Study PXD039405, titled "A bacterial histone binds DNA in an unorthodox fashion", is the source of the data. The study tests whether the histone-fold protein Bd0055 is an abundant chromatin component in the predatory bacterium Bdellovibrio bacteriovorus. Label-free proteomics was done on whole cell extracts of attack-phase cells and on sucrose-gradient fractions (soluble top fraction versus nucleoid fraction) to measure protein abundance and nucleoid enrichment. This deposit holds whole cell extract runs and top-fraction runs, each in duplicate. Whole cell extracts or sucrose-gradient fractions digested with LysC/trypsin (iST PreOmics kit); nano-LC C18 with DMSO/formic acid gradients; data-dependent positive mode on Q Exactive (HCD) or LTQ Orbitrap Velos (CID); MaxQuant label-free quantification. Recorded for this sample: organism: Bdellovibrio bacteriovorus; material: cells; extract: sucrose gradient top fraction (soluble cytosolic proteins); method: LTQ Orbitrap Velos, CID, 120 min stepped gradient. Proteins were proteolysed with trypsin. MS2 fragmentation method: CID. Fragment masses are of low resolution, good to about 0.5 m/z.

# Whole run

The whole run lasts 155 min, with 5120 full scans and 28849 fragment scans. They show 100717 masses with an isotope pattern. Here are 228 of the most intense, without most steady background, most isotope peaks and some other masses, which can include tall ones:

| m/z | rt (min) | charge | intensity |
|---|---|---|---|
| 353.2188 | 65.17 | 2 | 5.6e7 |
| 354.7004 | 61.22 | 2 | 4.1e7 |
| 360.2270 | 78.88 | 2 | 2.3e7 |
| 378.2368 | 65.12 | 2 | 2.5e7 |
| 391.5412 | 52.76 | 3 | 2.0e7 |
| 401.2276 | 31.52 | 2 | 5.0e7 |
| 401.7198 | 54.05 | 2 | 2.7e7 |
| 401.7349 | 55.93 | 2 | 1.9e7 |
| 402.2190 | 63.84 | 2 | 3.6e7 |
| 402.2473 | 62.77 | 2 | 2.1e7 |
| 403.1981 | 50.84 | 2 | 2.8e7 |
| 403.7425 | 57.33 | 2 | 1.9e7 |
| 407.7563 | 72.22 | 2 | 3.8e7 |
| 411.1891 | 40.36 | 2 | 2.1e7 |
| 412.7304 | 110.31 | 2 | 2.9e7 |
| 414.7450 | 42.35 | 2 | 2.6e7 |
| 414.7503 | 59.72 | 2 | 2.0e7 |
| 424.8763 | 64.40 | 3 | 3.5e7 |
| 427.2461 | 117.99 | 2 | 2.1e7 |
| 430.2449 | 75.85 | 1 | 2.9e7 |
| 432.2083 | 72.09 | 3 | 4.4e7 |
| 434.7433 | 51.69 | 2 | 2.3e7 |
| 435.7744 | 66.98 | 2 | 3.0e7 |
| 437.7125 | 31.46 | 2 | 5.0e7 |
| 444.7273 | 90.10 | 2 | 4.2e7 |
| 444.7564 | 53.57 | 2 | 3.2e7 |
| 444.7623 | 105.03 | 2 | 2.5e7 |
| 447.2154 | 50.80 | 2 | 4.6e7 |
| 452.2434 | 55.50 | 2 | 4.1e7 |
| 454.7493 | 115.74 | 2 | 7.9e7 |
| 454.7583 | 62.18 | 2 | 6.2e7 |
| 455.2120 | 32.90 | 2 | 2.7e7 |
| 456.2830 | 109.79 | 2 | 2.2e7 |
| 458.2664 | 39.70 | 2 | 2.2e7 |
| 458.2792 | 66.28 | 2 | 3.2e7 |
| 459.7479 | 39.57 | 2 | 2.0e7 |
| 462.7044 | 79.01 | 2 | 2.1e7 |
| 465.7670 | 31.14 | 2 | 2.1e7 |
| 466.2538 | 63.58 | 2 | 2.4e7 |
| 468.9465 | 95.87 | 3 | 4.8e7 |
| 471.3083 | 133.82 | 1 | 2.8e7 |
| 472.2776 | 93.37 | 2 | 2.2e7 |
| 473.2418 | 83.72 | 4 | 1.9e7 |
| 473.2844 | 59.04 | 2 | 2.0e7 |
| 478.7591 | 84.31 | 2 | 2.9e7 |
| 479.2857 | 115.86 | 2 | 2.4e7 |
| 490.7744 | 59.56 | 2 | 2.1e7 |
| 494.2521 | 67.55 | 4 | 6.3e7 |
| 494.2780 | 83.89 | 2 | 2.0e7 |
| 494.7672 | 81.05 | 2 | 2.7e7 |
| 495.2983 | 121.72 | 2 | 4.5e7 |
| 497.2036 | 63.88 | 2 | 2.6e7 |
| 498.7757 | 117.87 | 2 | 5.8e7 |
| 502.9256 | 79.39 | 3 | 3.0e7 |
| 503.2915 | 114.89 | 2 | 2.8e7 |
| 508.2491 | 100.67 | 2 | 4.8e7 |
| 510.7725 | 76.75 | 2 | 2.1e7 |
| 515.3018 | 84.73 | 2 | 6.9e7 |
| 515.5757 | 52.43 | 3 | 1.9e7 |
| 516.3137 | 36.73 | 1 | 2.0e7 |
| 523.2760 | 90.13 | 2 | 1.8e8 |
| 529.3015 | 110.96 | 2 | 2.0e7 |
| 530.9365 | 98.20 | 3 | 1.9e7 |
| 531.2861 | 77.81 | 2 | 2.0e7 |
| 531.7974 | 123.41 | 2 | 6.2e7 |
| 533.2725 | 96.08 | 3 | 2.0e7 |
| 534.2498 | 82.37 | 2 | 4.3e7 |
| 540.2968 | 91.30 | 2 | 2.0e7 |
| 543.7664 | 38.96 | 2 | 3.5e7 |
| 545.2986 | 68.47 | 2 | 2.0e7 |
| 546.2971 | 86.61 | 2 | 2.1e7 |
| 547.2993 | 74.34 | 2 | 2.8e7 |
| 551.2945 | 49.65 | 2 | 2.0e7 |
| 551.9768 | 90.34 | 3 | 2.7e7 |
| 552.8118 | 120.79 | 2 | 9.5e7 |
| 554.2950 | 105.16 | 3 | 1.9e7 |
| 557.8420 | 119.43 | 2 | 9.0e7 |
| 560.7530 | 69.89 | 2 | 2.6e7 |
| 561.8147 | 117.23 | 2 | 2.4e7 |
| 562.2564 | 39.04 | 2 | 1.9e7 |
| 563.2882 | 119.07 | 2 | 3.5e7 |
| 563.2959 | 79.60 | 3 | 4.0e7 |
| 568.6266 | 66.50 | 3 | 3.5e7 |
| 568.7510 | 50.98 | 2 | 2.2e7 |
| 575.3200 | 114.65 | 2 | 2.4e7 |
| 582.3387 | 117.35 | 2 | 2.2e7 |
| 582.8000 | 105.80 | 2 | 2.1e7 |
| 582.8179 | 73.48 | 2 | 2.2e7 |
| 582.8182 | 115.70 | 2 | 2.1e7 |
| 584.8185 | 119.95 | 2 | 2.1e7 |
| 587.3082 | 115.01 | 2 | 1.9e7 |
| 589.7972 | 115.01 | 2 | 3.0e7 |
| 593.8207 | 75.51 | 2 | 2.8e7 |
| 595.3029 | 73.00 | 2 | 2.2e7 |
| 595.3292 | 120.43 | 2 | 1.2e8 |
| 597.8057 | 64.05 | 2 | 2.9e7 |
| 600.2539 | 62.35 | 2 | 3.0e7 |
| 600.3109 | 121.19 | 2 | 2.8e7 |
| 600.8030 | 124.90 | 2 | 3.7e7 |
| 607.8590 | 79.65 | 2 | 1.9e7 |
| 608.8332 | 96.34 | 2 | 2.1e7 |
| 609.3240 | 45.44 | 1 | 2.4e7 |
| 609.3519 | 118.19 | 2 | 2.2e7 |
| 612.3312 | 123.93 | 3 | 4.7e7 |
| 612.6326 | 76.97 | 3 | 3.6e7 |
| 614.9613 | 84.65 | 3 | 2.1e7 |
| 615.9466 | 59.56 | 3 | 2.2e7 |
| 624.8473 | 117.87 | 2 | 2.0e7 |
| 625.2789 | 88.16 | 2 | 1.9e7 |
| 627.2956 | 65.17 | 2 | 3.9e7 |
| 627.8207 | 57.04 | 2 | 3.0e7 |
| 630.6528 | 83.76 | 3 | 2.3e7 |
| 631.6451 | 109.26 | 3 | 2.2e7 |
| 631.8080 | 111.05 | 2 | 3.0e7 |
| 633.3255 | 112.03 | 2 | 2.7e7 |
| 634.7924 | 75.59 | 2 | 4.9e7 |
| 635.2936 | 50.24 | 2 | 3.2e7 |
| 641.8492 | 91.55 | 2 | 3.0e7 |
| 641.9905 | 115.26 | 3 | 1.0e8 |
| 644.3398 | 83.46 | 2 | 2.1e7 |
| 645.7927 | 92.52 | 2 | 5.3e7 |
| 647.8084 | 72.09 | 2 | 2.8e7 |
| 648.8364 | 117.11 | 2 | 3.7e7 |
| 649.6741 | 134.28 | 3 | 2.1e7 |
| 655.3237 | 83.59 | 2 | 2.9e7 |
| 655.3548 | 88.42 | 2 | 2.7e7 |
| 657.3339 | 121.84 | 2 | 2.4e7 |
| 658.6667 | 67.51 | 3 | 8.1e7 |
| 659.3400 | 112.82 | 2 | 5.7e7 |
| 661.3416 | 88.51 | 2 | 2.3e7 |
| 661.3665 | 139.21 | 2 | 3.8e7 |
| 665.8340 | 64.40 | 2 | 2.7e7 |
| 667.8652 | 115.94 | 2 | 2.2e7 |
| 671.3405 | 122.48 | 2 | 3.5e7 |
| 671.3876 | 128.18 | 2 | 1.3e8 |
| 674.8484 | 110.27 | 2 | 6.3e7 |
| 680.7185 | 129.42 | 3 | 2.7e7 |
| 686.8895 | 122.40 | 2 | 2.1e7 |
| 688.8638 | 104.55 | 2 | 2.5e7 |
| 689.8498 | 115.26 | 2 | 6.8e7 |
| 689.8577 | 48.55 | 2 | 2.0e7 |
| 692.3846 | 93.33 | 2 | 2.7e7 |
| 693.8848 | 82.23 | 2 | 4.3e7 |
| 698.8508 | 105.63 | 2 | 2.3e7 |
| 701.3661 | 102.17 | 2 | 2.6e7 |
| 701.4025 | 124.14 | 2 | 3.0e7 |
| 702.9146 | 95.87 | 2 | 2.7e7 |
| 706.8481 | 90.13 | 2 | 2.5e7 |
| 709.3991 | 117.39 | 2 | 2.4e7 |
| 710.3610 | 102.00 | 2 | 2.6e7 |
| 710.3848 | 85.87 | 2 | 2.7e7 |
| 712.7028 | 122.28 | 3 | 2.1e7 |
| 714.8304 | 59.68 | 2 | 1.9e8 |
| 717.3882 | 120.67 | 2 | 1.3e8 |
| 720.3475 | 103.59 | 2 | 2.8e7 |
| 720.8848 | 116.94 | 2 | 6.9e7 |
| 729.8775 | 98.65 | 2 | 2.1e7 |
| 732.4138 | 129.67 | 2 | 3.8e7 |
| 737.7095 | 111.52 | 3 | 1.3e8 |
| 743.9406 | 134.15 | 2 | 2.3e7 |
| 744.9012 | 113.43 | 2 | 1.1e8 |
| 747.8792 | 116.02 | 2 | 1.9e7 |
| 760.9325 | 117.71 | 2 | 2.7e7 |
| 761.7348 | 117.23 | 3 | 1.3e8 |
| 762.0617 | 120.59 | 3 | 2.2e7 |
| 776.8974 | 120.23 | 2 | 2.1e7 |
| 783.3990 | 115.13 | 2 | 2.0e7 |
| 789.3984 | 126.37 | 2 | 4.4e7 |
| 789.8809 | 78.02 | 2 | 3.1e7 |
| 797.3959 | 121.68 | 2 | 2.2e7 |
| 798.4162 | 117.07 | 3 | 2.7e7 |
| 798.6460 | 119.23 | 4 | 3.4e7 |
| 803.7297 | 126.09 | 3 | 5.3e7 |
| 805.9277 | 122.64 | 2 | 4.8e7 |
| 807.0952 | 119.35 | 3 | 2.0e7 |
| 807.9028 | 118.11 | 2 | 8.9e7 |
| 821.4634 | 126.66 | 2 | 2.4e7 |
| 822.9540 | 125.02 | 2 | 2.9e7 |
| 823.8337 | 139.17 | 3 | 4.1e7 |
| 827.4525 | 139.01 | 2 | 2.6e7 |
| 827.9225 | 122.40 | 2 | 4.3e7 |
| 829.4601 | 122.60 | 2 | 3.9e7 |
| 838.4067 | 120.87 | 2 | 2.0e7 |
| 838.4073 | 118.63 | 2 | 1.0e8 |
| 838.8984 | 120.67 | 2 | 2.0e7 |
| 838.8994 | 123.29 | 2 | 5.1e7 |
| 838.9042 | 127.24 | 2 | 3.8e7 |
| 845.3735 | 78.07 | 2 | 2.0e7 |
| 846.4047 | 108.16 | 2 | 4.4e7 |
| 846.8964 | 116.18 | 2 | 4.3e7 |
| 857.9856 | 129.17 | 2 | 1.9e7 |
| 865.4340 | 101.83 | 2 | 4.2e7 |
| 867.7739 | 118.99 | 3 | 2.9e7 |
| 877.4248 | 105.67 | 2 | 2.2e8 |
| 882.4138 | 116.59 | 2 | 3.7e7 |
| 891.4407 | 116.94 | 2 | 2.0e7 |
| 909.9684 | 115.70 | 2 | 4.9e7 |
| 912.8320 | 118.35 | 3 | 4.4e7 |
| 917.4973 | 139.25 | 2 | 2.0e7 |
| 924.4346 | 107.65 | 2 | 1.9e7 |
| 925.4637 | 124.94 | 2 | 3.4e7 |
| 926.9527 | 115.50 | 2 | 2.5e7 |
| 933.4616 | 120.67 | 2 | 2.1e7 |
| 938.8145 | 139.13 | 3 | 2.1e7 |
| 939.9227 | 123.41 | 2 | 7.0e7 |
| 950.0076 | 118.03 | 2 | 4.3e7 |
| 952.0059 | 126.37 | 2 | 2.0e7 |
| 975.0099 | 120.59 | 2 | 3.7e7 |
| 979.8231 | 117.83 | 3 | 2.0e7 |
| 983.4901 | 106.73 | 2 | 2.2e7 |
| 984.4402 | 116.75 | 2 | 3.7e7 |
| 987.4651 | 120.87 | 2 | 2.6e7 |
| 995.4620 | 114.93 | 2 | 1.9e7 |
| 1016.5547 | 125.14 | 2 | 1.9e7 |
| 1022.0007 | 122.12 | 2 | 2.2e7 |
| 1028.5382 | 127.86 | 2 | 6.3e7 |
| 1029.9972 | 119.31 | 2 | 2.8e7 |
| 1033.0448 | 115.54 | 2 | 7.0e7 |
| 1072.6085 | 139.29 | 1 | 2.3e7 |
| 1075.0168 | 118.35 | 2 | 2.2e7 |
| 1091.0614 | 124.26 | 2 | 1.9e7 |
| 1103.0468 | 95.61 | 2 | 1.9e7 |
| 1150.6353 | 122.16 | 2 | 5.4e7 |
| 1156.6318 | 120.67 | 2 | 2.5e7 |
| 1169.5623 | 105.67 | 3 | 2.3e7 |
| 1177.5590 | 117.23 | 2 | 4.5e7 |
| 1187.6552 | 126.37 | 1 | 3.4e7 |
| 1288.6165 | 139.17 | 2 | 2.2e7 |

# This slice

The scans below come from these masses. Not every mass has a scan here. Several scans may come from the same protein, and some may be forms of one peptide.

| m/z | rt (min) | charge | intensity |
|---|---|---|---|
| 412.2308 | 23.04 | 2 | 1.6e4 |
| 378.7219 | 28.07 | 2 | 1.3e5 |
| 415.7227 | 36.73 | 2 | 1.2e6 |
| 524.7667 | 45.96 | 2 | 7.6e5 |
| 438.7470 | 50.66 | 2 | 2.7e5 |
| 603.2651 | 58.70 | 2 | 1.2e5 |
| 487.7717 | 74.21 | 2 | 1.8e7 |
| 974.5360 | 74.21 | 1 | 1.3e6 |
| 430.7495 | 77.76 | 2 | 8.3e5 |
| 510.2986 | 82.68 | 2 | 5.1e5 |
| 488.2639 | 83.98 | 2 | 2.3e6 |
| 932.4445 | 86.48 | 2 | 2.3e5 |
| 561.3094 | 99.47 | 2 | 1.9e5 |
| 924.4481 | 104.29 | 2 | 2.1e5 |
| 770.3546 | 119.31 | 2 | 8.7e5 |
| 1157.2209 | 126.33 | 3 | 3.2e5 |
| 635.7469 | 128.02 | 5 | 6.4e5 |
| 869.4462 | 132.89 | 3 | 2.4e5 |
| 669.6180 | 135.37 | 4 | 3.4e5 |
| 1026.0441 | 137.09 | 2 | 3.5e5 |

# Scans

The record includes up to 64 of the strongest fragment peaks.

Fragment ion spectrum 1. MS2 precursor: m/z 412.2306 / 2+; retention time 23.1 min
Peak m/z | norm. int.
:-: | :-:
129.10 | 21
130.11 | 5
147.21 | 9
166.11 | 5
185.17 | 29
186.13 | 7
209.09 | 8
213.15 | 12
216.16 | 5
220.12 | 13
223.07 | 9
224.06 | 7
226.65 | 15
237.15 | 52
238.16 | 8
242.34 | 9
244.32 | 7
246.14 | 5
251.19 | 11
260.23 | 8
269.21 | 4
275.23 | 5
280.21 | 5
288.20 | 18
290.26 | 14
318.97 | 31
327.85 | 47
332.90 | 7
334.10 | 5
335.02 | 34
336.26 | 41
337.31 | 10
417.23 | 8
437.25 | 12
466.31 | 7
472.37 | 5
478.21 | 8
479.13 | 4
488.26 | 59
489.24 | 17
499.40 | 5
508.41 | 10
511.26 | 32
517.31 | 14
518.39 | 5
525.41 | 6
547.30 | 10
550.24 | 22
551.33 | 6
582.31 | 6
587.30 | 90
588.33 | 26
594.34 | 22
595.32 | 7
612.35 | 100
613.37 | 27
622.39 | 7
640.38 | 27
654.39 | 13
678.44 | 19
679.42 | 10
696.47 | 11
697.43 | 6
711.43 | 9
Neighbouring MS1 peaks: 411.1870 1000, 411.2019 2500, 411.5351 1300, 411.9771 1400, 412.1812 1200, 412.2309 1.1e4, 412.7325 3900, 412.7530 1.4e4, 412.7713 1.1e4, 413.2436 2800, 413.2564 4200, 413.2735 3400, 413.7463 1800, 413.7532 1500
Fragment ions:
417.23 → y4
488.26 → y5
587.30 → y6
237.15 → b2
336.26 → b3
478.21 → b5
517.31 → b6-18
489.24 → y5 iso1
518.39 → b6-18 iso1
588.33 → y6 iso1
Top candidate: VHVAAGNR
Estimated confidence: 0.90
Source protein: Uncharacterized protein (Bd1160, Q6MNS7)

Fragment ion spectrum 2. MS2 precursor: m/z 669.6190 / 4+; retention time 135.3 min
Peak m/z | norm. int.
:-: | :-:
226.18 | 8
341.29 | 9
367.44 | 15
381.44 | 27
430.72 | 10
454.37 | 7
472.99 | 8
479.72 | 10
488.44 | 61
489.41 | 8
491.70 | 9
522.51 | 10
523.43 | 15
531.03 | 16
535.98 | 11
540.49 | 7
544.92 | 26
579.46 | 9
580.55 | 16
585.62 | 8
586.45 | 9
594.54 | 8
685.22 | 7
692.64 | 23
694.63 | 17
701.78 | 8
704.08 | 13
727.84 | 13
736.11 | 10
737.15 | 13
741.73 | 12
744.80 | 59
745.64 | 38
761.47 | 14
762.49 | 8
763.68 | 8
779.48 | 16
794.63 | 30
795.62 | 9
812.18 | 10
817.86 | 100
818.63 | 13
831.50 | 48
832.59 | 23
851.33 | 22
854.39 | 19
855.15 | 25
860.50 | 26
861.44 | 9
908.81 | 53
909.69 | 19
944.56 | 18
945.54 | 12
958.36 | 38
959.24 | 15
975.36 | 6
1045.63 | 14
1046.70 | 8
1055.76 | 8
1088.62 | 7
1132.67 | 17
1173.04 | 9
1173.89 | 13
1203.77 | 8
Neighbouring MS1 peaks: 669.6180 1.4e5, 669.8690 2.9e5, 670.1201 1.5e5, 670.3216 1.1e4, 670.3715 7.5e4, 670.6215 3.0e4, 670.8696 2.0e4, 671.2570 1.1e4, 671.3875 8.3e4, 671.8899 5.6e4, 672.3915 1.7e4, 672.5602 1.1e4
Fragment ions:
831.50 → y7
944.56 → y8
472.99 → y8^2+
1045.63 → y9
523.43 → y9^2+
1132.67 → y10
1203.77 → y11
694.63 → y13^2+
744.80 → y14^2+
794.63 → y15^2+
851.33 → y16^2+
908.81 → y17^2+
958.36 → y18^2+
704.08 → y20^3+
741.73 → y21^3+
779.48 → y22^3+
817.86 → y23^3+
226.18 → b2
341.29 → b3
454.37 → b4
761.47 → b7
381.44 → b7^2+
860.50 → b8
430.72 → b8^2+
488.44 → b9^2+
1088.62 → b10
544.92 → b10^2+
594.54 → b11^2+
701.78 → b13^2+
737.15 → b14^2+
1173.04 → b22^2+
692.64 → b13-18^2+
763.68 → b15-18^2+
762.49 → b7 iso1
832.59 → y7 iso1
861.44 → b8 iso1
945.54 → y8 iso1
1046.70 → y9 iso1
Top candidate: PQDLIGHVDLVTIAASTLSHFELAK
Estimated confidence: 0.99
Source protein: Oxidoreductase family protein (Bd1496, Q6MMX6)

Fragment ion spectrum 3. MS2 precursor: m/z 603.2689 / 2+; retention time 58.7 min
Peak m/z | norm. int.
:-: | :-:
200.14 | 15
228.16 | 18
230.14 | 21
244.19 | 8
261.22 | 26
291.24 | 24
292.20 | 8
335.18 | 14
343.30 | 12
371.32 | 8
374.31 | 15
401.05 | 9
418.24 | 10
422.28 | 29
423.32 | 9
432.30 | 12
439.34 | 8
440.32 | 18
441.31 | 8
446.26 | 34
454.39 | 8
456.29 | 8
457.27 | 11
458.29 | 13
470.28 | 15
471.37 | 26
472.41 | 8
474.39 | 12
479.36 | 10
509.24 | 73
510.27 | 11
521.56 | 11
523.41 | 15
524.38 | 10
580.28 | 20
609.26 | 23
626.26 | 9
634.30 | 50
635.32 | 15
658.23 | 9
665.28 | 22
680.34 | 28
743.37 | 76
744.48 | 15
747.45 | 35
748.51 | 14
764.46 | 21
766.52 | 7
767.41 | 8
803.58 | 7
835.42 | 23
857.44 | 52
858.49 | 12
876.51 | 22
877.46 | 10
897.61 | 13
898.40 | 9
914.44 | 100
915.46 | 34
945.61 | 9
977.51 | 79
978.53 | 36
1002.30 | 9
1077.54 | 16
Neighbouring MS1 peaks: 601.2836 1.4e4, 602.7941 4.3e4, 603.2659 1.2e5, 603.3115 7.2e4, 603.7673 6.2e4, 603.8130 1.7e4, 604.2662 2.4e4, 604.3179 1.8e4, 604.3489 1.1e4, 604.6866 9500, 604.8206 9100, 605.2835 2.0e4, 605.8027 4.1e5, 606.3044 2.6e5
Fragment ions:
291.24 → y3
422.28 → y4
509.24 → y5
580.28 → y6
743.37 → y7
857.44 → y8
914.44 → y9
1077.54 → y10
292.20 → b3
626.26 → b6
446.26 → b5-17
609.26 → b6-17
680.34 → b7-17
766.52 → b8-18
767.41 → b8-17
423.32 → y4 iso1
510.27 → y5 iso1
744.48 → y7 iso1
858.49 → y8 iso1
Top candidate: GAYGNYASMSGK
Estimated confidence: 0.99
Source protein: Uncharacterized protein (Bd1160, Q6MNS7)

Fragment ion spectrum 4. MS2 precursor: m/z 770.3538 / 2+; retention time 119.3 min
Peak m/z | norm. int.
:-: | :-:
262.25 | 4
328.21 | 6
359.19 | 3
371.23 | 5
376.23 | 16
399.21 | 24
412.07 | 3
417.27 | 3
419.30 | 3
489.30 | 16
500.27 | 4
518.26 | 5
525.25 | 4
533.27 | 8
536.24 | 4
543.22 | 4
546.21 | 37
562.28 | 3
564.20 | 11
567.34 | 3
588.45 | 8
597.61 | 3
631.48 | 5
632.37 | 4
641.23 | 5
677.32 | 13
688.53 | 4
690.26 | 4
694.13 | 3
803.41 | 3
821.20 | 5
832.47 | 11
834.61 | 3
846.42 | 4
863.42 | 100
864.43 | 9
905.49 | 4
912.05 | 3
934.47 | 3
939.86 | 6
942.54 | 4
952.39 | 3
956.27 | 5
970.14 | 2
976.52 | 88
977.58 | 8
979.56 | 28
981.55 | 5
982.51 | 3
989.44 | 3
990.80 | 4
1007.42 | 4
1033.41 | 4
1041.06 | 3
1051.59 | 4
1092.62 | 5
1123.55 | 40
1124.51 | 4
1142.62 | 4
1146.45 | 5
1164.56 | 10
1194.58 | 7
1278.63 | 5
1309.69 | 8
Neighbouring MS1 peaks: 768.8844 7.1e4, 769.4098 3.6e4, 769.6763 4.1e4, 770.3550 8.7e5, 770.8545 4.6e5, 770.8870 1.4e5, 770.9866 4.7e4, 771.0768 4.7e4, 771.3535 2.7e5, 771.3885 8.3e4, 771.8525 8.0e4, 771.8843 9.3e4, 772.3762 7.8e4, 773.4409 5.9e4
Fragment ions:
262.25 → y2
376.23 → y3
489.30 → y4
588.45 → y5
863.42 → y7
976.52 → y8
1123.55 → y9
562.28 → y9^2+
1194.58 → y10
1309.69 → y11
417.27 → b4
564.20 → b5
677.32 → b6
952.39 → b8
1051.59 → b9
1164.56 → b10
1278.63 → b11
359.19 → y3-17
846.42 → y7-17
328.21 → b3-18
399.21 → b4-18
546.21 → b5-18
934.47 → b8-18
1033.41 → b9-18
1146.45 → b10-18
536.24 → a5
864.43 → y7 iso1
977.58 → y8 iso1
1124.51 → y9 iso1
Top candidate: ETDAFIDC[Carbamidomethyl]VLNDK
Estimated confidence: 0.99
Source protein: Oxidoreductase family protein (Bd1496, Q6MMX6)

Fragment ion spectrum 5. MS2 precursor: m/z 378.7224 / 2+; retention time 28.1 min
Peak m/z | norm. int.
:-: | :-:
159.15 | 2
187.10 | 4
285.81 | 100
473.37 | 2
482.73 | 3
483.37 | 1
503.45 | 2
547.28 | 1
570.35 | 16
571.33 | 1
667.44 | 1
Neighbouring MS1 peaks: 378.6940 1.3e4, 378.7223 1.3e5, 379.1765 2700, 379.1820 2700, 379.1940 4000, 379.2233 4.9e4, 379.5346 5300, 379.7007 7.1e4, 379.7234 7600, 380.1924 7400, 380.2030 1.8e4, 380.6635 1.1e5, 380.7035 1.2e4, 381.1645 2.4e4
Fragment ions:
570.35 → y5
285.81 → y5^2+
187.10 → b2
159.15 → a2
571.33 → y5 iso1
Top candidate: VSPVAQR
Estimated confidence: 0.90
Source protein: Oxidoreductase family protein (Bd1496, Q6MMX6)

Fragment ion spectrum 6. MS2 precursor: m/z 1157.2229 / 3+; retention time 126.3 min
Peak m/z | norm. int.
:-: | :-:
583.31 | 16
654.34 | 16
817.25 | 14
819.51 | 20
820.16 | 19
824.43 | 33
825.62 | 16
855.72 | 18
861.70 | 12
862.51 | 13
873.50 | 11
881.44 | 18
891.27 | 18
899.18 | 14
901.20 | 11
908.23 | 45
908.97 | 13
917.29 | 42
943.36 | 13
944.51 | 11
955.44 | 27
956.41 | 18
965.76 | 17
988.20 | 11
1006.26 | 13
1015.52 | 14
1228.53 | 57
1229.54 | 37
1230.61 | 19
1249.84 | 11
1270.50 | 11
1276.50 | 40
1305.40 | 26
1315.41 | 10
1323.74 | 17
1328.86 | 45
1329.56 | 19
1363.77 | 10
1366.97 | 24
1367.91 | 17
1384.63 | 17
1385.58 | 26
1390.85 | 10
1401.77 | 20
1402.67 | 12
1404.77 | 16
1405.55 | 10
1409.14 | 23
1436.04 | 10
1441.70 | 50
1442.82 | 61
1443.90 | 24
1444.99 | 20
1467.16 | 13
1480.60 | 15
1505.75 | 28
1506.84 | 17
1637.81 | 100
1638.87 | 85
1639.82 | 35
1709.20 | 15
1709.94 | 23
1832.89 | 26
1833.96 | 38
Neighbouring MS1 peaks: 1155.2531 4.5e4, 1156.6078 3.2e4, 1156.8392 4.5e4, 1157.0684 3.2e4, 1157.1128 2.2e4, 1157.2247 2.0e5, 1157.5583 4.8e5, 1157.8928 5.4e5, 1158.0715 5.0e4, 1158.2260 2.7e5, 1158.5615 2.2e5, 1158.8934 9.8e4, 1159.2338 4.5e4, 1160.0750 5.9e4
Fragment ions:
583.31 → y5
654.34 → y6
824.43 → y8
955.44 → y9
1228.53 → y12
1384.63 → y14
1441.70 → y15
1637.81 → y17
819.51 → y17^2+
1401.77 → y28^2+
1505.75 → b15
881.44 → b17^2+
1832.89 → b18
917.29 → b18^2+
965.76 → b19^2+
1323.74 → b27^2+
1409.14 → b29^2+
825.62 → y8 iso1
956.41 → y9 iso1
1229.54 → y12 iso1
1506.84 → b15 iso1
1638.87 → y17 iso1
Top candidate: GFGSGFDGHPFNATIQQAPVGGVSSVMGLAADYSK
Estimated confidence: 0.90
Source protein: Uncharacterized protein (Bd1160, Q6MNS7)

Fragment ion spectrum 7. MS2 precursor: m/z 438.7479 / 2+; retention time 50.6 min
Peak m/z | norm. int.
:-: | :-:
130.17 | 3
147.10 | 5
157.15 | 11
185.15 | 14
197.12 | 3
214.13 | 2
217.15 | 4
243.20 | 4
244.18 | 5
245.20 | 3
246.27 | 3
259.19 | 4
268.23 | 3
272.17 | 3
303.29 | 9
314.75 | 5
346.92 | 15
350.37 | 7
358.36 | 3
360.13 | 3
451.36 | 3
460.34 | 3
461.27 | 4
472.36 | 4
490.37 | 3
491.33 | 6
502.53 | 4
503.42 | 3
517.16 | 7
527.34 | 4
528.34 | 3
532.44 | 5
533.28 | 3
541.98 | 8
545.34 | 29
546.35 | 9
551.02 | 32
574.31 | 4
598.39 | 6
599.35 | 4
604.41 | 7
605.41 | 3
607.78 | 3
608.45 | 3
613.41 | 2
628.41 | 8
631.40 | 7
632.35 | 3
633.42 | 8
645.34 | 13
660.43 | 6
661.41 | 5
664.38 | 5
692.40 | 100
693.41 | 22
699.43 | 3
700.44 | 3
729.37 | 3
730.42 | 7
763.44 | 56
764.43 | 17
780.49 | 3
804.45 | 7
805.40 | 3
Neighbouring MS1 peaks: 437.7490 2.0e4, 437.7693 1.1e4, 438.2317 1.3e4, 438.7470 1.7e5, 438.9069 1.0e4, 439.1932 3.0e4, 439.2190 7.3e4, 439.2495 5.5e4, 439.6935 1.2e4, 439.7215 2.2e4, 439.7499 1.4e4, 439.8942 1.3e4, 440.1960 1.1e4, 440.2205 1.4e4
Fragment ions:
147.10 → y1
246.27 → y2
303.29 → y3
545.34 → y5
692.40 → y6
346.92 → y6^2+
763.44 → y7
185.15 → b2
461.27 → b4
574.31 → b5
631.40 → b6
730.42 → b7
527.34 → y5-18
613.41 → b6-18
157.15 → a2
546.35 → y5 iso1
632.35 → b6 iso1
693.41 → y6 iso1
764.43 → y7 iso1
Top candidate: IAM[Oxidation]ELGVK
Estimated confidence: 0.99
Source protein: Oxidoreductase family protein (Bd1496, Q6MMX6)

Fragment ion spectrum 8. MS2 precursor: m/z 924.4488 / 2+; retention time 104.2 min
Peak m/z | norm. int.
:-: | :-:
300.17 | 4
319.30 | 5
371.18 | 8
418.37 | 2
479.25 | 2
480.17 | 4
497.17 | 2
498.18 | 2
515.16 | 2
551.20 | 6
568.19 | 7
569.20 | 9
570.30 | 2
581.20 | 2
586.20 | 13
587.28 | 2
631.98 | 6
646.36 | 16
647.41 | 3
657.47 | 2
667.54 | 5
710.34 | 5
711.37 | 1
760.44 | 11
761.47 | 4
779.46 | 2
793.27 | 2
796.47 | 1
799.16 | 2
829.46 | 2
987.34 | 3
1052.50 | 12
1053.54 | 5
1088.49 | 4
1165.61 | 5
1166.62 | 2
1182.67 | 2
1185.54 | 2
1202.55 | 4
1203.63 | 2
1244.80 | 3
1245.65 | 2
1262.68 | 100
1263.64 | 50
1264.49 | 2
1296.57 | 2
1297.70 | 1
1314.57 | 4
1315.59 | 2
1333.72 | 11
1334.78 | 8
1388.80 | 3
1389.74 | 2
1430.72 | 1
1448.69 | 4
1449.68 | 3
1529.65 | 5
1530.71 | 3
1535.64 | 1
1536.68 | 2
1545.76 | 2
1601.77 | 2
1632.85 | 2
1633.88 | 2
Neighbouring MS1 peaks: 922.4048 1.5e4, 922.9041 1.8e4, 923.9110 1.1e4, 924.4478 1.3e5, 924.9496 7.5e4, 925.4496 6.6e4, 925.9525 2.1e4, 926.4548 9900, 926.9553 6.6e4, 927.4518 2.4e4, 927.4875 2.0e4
Fragment ions:
319.30 → y3
418.37 → y4
646.36 → y6
760.44 → y7
1052.50 → y9
1165.61 → y10
1262.68 → y11
631.98 → y11^2+
1333.72 → y12
667.54 → y12^2+
1448.69 → y13
1632.85 → y15
515.16 → b5
586.20 → b6
796.47 → b8
1088.49 → b10
1202.55 → b11
1529.65 → b14
1244.80 → y11-18
497.17 → b5-18
568.19 → b6-18
569.20 → b6-17
779.46 → b8-17
1185.54 → b11-17
570.30 → b6-17 iso1
587.28 → b6 iso1
647.41 → y6 iso1
761.47 → y7 iso1
1053.54 → y9 iso1
1166.62 → y10 iso1
1203.63 → b11 iso1
1263.64 → y11 iso1
1334.78 → y12 iso1
1449.68 → y13 iso1
1530.71 → b14 iso1
1633.88 → y15 iso1
Top candidate: TNPSDAPLEYNPMVATK
Estimated confidence: 0.99
Source protein: Uncharacterized protein (Bd1160, Q6MNS7)

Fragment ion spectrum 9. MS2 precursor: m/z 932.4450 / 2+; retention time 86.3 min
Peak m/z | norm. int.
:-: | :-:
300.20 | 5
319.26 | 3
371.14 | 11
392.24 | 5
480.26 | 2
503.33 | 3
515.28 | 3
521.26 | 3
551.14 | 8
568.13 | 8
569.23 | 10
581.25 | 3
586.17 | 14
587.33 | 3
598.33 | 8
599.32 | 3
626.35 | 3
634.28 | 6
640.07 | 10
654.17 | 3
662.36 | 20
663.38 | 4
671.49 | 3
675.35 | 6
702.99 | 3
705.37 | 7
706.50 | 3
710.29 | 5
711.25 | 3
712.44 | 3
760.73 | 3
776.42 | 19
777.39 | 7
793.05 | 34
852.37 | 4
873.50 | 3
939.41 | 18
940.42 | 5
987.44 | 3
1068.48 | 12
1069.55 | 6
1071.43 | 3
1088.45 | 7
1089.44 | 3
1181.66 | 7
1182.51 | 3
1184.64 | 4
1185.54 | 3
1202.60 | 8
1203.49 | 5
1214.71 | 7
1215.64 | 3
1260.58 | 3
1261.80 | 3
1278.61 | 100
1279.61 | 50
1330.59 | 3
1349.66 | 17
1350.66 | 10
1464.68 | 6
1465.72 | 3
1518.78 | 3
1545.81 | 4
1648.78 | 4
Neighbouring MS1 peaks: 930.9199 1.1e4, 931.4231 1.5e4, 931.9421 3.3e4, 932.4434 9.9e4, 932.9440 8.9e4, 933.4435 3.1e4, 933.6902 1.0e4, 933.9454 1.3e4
Relative to scan 8, this peptide measures about 15.99 Da heavier. Recurring here: scan 8's b5, b6, b10, b11 and y3. Shifted by that mass: that scan's b14 to 1545.81, y6 to 662.36, y7 to 776.42, y9 to 1068.48, y10 to 1181.66.
Fragment ions:
319.26 → y3
662.36 → y6
776.42 → y7
939.41 → y8
1068.48 → y9
1181.66 → y10
1278.61 → y11
640.07 → y11^2+
1349.66 → y12
675.35 → y12^2+
1464.68 → y13
1648.78 → y15
515.28 → b5
586.17 → b6
1088.45 → b10
1202.60 → b11
1545.81 → b14
1260.58 → y11-18
568.13 → b6-18
569.23 → b6-17
1071.43 → b10-17
1184.64 → b11-18
587.33 → b6 iso1
663.38 → y6 iso1
777.39 → y7 iso1
940.42 → y8 iso1
1069.55 → y9 iso1
1089.44 → b10 iso1
1182.51 → y10 iso1
1203.49 → b11 iso1
1279.61 → y11 iso1
1350.66 → y12 iso1
1465.72 → y13 iso1
Top candidate: TNPSDAPLEYNPM[Oxidation]VATK
Estimated confidence: 0.99
Source protein: Uncharacterized protein (Bd1160, Q6MNS7)

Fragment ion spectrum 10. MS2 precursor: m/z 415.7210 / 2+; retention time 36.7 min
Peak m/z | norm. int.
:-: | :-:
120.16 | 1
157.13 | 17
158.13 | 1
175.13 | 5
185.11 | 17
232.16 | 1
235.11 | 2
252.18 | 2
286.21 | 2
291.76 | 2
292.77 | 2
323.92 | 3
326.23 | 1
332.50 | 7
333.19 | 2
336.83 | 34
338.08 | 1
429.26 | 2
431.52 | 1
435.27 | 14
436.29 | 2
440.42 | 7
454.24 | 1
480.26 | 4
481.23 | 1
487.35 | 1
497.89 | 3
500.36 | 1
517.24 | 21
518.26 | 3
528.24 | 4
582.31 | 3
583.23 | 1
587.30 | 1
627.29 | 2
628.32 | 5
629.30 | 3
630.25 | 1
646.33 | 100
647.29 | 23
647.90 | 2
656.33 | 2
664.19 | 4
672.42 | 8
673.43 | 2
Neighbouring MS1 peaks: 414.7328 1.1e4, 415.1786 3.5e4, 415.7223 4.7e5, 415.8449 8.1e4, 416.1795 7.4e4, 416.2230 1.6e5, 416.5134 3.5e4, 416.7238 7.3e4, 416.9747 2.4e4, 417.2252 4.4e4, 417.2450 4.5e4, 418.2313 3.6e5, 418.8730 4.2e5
Fragment ions:
175.13 → y1
517.24 → y4
646.33 → y5
185.11 → b2
528.24 → b5
656.33 → b6
157.13 → a2 or y1-18
518.26 → y4 iso1
647.29 → y5 iso1
Top candidate: AIEDVQR
Estimated confidence: 0.98
Source protein: Oxidoreductase family protein (Bd1496, Q6MMX6)

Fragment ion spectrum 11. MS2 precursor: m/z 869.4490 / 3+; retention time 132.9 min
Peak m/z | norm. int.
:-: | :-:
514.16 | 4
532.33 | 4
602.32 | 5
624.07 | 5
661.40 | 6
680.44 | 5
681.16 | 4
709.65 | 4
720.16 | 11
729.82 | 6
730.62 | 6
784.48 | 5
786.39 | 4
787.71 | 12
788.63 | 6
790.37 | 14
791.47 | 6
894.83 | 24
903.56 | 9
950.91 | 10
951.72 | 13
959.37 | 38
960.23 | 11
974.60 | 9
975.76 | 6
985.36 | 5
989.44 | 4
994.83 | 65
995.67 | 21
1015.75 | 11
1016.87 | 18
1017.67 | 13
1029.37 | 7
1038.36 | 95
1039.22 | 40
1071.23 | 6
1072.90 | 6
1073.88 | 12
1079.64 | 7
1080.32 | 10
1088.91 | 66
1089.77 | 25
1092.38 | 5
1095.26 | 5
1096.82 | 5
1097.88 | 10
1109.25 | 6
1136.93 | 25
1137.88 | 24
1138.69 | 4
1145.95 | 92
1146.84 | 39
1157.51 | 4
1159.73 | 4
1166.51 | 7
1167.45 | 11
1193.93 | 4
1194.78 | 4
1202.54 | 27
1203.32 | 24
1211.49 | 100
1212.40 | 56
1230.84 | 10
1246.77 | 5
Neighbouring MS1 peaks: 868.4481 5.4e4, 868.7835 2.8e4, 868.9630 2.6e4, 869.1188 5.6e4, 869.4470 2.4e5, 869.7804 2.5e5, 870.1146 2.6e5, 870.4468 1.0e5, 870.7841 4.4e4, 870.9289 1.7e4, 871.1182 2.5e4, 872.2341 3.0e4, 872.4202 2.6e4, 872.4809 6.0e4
Fragment ions:
661.40 → y5
790.37 → y6
903.56 → y7
974.60 → y8
1159.73 → y9
1246.77 → y10
680.44 → y11^2+
787.71 → y13^2+
894.83 → y15^2+
959.37 → y16^2+
994.83 → y17^2+
1038.36 → y18^2+
1088.91 → y19^2+
1145.95 → y20^2+
1211.49 → y21^2+
532.33 → b5
1230.84 → b22^2+
514.16 → b5-18
602.32 → b6-17
791.47 → y6 iso1
975.76 → y8 iso1
Top candidate: GQMNTSAETIDVLSK[Carbamidomethyl]AIEQLC[Carbamidomethyl]LK
Estimated confidence: 0.70
Source protein: Transcription factor CBF/NF-Y/archaeal histone domain-containing protein (Bd0055, Q6MRM1), if the peptide is right

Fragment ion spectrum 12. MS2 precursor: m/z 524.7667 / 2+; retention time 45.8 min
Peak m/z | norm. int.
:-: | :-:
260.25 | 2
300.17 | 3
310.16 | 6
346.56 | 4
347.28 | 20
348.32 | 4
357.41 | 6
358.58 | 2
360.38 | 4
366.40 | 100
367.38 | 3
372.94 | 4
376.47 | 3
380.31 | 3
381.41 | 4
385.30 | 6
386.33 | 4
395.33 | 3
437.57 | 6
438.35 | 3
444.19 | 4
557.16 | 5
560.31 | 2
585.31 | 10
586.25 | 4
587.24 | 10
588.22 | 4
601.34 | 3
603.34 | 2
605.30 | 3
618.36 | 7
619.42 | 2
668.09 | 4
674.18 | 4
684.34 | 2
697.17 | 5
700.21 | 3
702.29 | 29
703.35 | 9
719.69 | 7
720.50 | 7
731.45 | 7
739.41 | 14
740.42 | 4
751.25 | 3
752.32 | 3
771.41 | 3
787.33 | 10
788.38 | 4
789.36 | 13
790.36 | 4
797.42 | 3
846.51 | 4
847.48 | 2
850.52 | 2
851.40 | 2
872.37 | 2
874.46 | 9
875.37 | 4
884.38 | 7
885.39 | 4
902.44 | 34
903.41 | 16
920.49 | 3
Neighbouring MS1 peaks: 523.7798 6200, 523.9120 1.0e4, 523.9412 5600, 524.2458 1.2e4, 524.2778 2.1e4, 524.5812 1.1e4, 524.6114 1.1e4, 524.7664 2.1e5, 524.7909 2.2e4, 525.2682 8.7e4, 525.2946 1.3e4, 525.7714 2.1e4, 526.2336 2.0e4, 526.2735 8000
Fragment ions:
260.25 → y2
347.28 → y3
618.36 → y5
731.45 → y6
366.40 → y6^2+
846.51 → y7
587.24 → b5
702.29 → b6
789.36 → b7
902.44 → b8
601.34 → y5-17
300.17 → b3-18
684.34 → b6-18
771.41 → b7-18
884.38 → b8-18
874.46 → a8
588.22 → b5 iso1
619.42 → y5 iso1
703.35 → b6 iso1
790.36 → b7 iso1
847.48 → y7 iso1
903.41 → b8 iso1
Top candidate: DSDLRDSIK
Estimated confidence: 0.99
Source protein: Uncharacterized protein (Bd1160, Q6MNS7)

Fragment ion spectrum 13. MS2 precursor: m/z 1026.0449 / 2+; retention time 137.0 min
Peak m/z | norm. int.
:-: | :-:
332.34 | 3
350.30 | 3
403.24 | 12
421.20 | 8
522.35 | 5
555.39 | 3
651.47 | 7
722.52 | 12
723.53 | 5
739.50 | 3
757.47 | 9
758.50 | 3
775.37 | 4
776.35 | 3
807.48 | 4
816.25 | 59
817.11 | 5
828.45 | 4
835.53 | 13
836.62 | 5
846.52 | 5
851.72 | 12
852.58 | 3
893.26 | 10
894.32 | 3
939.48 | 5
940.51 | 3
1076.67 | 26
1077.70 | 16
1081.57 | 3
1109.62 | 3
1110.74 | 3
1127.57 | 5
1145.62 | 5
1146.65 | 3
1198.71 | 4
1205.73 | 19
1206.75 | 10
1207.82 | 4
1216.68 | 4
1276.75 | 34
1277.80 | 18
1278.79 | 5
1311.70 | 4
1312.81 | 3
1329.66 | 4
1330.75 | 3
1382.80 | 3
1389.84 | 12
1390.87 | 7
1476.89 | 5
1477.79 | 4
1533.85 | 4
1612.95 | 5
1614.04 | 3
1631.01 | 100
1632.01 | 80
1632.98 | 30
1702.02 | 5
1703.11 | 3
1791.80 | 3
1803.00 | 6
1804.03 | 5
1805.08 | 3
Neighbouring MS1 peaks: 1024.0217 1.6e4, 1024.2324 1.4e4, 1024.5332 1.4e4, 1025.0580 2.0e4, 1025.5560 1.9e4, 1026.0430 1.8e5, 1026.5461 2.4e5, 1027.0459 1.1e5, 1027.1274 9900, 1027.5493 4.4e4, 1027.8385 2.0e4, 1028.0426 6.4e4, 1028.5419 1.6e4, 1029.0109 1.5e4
Fragment ions:
522.35 → y4
651.47 → y5
722.52 → y6
835.53 → y7
1076.67 → y10
1205.73 → y11
1276.75 → y12
1389.84 → y13
1476.89 → y14
1533.85 → y15
1631.01 → y16
816.25 → y16^2+
1702.02 → y17
851.72 → y17^2+
1803.00 → y18
350.30 → b3
421.20 → b4
775.37 → b8
846.52 → b9
1145.62 → b12
1216.68 → b13
1329.66 → b14
1791.80 → b18
1612.95 → y16-18
893.26 → y18-18^2+
403.24 → b4-18
757.47 → b8-18
828.45 → b9-18
1127.57 → b12-18
1198.71 → b13-18
1311.70 → b14-18
1382.80 → b15-18
723.53 → y6 iso1
758.50 → b8-18 iso1
836.62 → y7 iso1
1077.70 → y10 iso1
1146.65 → b12 iso1
1206.75 → y11 iso1
1277.80 → y12 iso1
1312.81 → b14-18 iso1
1330.75 → b14 iso1
1390.87 → y13 iso1
1477.79 → y14 iso1
1614.04 → y16-18 iso1
1632.01 → y16 iso1
1703.11 → y17 iso1
1804.03 → y18 iso1
Top candidate: TM[Oxidation]TAPGSLAEGLALAEYVLK
Estimated confidence: 0.99
Source protein: Uncharacterized protein (Bd1160, Q6MNS7)

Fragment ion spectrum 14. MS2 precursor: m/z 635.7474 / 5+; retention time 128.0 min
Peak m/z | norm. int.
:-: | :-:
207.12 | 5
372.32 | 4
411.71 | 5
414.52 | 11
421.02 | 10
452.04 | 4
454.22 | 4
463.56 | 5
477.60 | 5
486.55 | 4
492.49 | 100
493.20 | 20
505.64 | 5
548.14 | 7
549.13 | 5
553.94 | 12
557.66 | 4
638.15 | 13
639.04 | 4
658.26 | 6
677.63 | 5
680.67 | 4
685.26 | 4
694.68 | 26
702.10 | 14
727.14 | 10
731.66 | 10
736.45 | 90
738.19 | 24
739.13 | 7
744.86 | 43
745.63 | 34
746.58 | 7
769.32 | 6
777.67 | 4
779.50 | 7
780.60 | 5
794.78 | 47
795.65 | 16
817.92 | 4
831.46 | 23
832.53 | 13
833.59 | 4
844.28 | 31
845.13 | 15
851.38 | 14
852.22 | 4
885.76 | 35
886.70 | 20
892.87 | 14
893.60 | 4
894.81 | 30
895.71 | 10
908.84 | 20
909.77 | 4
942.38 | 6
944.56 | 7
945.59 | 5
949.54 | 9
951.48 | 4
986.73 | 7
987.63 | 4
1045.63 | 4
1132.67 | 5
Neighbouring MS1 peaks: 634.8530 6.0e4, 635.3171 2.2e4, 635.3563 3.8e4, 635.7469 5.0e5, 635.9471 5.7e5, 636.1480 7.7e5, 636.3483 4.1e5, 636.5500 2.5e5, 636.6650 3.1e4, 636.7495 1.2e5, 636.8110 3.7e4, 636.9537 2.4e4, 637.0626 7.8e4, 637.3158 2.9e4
Against scan 2, this peptide measures about 499.25 Da heavier. Recurring here: that scan's y7, y8, y9, y10, y13^2+, y14^2+ and y17^2+. Moved by the same mass, divided by the ion's charge: scan 2's b9^2+ to 738.19 (b13^2+ here), b11^2+ to 844.28 (b15^2+ here).
Fragment ions:
831.46 → y7
944.56 → y8
1045.63 → y9
1132.67 → y10
638.15 → y12^2+
694.68 → y13^2+
744.86 → y14^2+
908.84 → y17^2+
892.87 → y25^3+
372.32 → b3
421.02 → b7^2+
738.19 → b13^2+
844.28 → b15^2+
894.81 → b16^2+
885.76 → b16-18^2+
207.12 → a2
794.78 → y15^2+ or b14^2+
832.53 → y7 iso1
945.59 → y8 iso1
Top candidate: SFHKPQDLIGHVDLVTIAASTLSHFELAK
Estimated confidence: 0.99
Source protein: Oxidoreductase family protein (Bd1496, Q6MMX6)

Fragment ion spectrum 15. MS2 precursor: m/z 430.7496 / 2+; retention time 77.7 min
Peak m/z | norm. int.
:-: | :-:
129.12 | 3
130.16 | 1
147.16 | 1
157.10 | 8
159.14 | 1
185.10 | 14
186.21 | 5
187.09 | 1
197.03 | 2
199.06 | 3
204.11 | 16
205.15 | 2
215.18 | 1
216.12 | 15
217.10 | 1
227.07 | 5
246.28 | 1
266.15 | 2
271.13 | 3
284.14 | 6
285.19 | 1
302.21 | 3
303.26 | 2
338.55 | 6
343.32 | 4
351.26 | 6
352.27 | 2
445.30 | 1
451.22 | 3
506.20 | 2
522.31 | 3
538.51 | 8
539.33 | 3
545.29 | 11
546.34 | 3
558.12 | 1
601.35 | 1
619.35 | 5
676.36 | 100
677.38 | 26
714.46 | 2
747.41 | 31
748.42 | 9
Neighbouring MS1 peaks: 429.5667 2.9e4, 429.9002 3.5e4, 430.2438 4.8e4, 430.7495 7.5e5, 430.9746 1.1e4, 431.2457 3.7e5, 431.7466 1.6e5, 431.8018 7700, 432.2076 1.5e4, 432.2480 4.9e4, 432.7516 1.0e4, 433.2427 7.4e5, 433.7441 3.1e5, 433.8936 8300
Compared with scan 7, the neutral mass is about 16.00 Da lighter. Recurring here: scan 7's b2 and y5. Shifted by that mass: that scan's b7 to 714.46, y6 to 676.36, y7 to 747.41.
Fragment ions:
545.29 → y5
676.36 → y6
747.41 → y7
185.10 → b2
714.46 → b7
129.12 → y1-18
157.10 → a2
546.34 → y5 iso1
677.38 → y6 iso1
748.42 → y7 iso1
Top candidate: IAMELGVK
Estimated confidence: 0.99
Source protein: Oxidoreductase family protein (Bd1496, Q6MMX6)

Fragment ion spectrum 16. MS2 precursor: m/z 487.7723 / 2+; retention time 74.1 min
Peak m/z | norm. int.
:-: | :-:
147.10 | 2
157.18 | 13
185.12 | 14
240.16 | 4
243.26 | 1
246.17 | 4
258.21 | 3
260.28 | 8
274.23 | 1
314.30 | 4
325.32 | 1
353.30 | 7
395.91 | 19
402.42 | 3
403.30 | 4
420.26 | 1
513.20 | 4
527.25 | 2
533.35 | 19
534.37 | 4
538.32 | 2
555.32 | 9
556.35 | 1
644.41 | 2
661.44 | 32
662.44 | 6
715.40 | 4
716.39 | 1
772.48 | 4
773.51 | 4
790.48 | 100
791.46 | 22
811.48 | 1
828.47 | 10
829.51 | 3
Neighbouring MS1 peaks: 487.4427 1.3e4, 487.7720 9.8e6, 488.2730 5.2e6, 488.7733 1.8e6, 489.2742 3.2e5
Fragment ions:
147.10 → y1
260.28 → y2
420.26 → y3
533.35 → y4
661.44 → y5
790.48 → y6
395.91 → y6^2+
185.12 → b2
314.30 → b3
555.32 → b5
715.40 → b6
828.47 → b7
243.26 → y2-17
402.42 → y3-18
403.30 → y3-17
644.41 → y5-17
772.48 → y6-18
538.32 → b5-17
811.48 → b7-17
157.18 → a2
534.37 → y4 iso1
556.35 → b5 iso1
662.44 → y5 iso1
716.39 → b6 iso1
791.46 → y6 iso1
829.51 → b7 iso1
Top candidate: AIEQLC[Carbamidomethyl]LK
Estimated confidence: 0.99
Source protein: Transcription factor CBF/NF-Y/archaeal histone domain-containing protein (Bd0055, Q6MRM1)

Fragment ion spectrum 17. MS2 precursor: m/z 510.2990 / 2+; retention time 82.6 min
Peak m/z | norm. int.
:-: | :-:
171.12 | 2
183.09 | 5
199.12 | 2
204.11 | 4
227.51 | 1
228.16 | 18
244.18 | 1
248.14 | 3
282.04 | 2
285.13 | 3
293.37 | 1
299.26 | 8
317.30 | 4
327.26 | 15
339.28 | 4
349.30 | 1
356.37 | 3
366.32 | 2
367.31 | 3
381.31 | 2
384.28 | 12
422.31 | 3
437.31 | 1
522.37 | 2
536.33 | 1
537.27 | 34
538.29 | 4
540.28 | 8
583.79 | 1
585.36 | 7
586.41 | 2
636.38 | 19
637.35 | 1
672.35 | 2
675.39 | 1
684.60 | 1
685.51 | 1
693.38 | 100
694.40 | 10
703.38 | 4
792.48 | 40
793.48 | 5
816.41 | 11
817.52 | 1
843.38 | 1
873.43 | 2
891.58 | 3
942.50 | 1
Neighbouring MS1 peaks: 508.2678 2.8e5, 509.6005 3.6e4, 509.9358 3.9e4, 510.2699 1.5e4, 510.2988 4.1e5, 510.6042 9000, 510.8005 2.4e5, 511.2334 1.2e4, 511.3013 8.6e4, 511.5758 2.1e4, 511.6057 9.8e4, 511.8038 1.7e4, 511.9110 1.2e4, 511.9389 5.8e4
Fragment ions:
204.11 → y2
317.30 → y3
537.27 → y5
636.38 → y6
693.38 → y7
792.48 → y8
891.58 → y9
228.16 → b3
327.26 → b4
384.28 → b5
540.28 → b7
703.38 → b8
816.41 → b9
522.37 → b7-18
299.26 → a4 or y3-18
538.29 → y5 iso1
637.35 → y6 iso1
694.40 → y7 iso1
793.48 → y8 iso1
817.52 → b9 iso1
Top candidate: GAVVGVGYLGK
Estimated confidence: 0.99
Source protein: Oxidoreductase family protein (Bd1496, Q6MMX6)

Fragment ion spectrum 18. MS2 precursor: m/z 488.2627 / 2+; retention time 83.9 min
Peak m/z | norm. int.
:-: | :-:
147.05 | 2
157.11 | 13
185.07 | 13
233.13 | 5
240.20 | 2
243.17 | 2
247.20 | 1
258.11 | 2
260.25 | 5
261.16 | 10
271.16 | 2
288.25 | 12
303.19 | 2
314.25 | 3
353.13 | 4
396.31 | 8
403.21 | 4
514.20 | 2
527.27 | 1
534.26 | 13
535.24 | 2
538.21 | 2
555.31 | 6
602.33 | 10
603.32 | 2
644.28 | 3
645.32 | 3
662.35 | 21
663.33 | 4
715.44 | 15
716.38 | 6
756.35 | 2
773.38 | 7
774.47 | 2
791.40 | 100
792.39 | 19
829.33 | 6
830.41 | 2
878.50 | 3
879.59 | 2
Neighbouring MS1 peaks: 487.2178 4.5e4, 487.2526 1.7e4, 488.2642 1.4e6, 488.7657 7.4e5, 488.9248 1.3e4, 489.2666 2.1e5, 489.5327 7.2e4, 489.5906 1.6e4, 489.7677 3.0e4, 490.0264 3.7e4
Fragment ions: none
Top candidate: no reliable match

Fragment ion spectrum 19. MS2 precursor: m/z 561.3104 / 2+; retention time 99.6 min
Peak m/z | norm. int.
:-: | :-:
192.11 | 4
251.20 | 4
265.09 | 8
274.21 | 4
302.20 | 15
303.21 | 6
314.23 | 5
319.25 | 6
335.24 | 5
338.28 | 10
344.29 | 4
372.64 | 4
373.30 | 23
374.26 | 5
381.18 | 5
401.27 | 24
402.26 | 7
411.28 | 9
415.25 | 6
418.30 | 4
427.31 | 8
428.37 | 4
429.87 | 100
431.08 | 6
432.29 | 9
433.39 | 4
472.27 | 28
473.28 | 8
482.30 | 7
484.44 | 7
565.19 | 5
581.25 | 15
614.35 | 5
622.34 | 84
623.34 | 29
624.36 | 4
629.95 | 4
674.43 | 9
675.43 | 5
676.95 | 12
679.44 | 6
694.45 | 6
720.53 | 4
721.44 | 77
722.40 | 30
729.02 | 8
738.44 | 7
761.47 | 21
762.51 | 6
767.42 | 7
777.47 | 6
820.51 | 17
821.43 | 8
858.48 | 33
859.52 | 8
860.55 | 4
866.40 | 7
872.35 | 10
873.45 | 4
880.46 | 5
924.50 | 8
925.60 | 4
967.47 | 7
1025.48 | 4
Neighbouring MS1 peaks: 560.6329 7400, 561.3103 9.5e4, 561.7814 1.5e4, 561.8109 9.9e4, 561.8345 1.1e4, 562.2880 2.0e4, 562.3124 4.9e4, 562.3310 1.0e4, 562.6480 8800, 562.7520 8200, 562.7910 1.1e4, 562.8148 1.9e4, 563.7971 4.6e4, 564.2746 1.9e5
Fragment ions:
338.28 → y2
622.34 → y5
721.44 → y6
820.51 → y7
484.44 → y8^2+
302.20 → b3
401.27 → b4
482.30 → b5-18
767.42 → b8-17
274.21 → a3
373.30 → a4
402.26 → b4 iso1
623.34 → y5 iso1
722.40 → y6 iso1
821.43 → y7 iso1
Top candidate: GPFVVGNIYR
Estimated confidence: 0.99
Source protein: Uncharacterized protein (Bd1160, Q6MNS7)

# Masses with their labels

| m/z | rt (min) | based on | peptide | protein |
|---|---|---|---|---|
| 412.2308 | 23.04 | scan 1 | VHVAAGNR | Uncharacterized protein (Q6MNS7) |
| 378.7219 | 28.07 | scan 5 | VSPVAQR | Oxidoreductase family protein (Q6MMX6) |
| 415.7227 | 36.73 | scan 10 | AIEDVQR | Oxidoreductase family protein (Q6MMX6) |
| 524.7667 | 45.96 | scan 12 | DSDLRDSIK | Uncharacterized protein (Q6MNS7) |
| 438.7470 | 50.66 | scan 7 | IAM[Oxidation]ELGVK | Oxidoreductase family protein (Q6MMX6) |
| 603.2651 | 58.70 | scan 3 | GAYGNYASMSGK | Uncharacterized protein (Q6MNS7) |
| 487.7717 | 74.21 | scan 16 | AIEQLC[Carbamidomethyl]LK | Transcription factor CBF/NF-Y/archaeal histone domain-containing protein (Q6MRM1) |
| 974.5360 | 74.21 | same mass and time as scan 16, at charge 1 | AIEQLC[Carbamidomethyl]LK | Transcription factor CBF/NF-Y/archaeal histone domain-containing protein (Q6MRM1) |
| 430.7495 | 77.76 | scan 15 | IAMELGVK | Oxidoreductase family protein (Q6MMX6) |
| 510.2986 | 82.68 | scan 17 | GAVVGVGYLGK | Oxidoreductase family protein (Q6MMX6) |
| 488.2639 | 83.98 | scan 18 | no label | - |
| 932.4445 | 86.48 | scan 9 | TNPSDAPLEYNPM[Oxidation]VATK | Uncharacterized protein (Q6MNS7) |
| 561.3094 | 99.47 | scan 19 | GPFVVGNIYR | Uncharacterized protein (Q6MNS7) |
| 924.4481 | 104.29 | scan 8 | TNPSDAPLEYNPMVATK | Uncharacterized protein (Q6MNS7) |
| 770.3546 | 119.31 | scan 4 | ETDAFIDC[Carbamidomethyl]VLNDK | Oxidoreductase family protein (Q6MMX6) |
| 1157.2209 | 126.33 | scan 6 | GFGSGFDGHPFNATIQQAPVGGVSSVMGLAADYSK | Uncharacterized protein (Q6MNS7) |
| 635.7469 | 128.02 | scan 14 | SFHKPQDLIGHVDLVTIAASTLSHFELAK | Oxidoreductase family protein (Q6MMX6) |
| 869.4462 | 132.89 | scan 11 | GQMNTSAETIDVLSK[Carbamidomethyl]AIEQLC[Carbamidomethyl]LK (uncertain) | Transcription factor CBF/NF-Y/archaeal histone domain-containing protein (Q6MRM1), if the peptide is right |
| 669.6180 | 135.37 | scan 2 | PQDLIGHVDLVTIAASTLSHFELAK | Oxidoreductase family protein (Q6MMX6) |
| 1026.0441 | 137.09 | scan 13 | TM[Oxidation]TAPGSLAEGLALAEYVLK | Uncharacterized protein (Q6MNS7) |

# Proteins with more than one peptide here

- Scans 1, 3, 6, 8, 9, 12, 13 and 19: 7 peptides of Uncharacterized protein (Bd1160, Q6MNS7). These scans cover residues 77-93, 145-179, 191-202, 321-328, 335-363 and 481-490 of its 561 residues.
- Scans 2, 4, 5, 7, 10, 14, 15 and 17: 7 peptides of Oxidoreductase family protein (Bd1496, Q6MMX6). These scans cover residues 7-17, 45-81, 216-222, 271-283 and 298-304 of its 308 residues.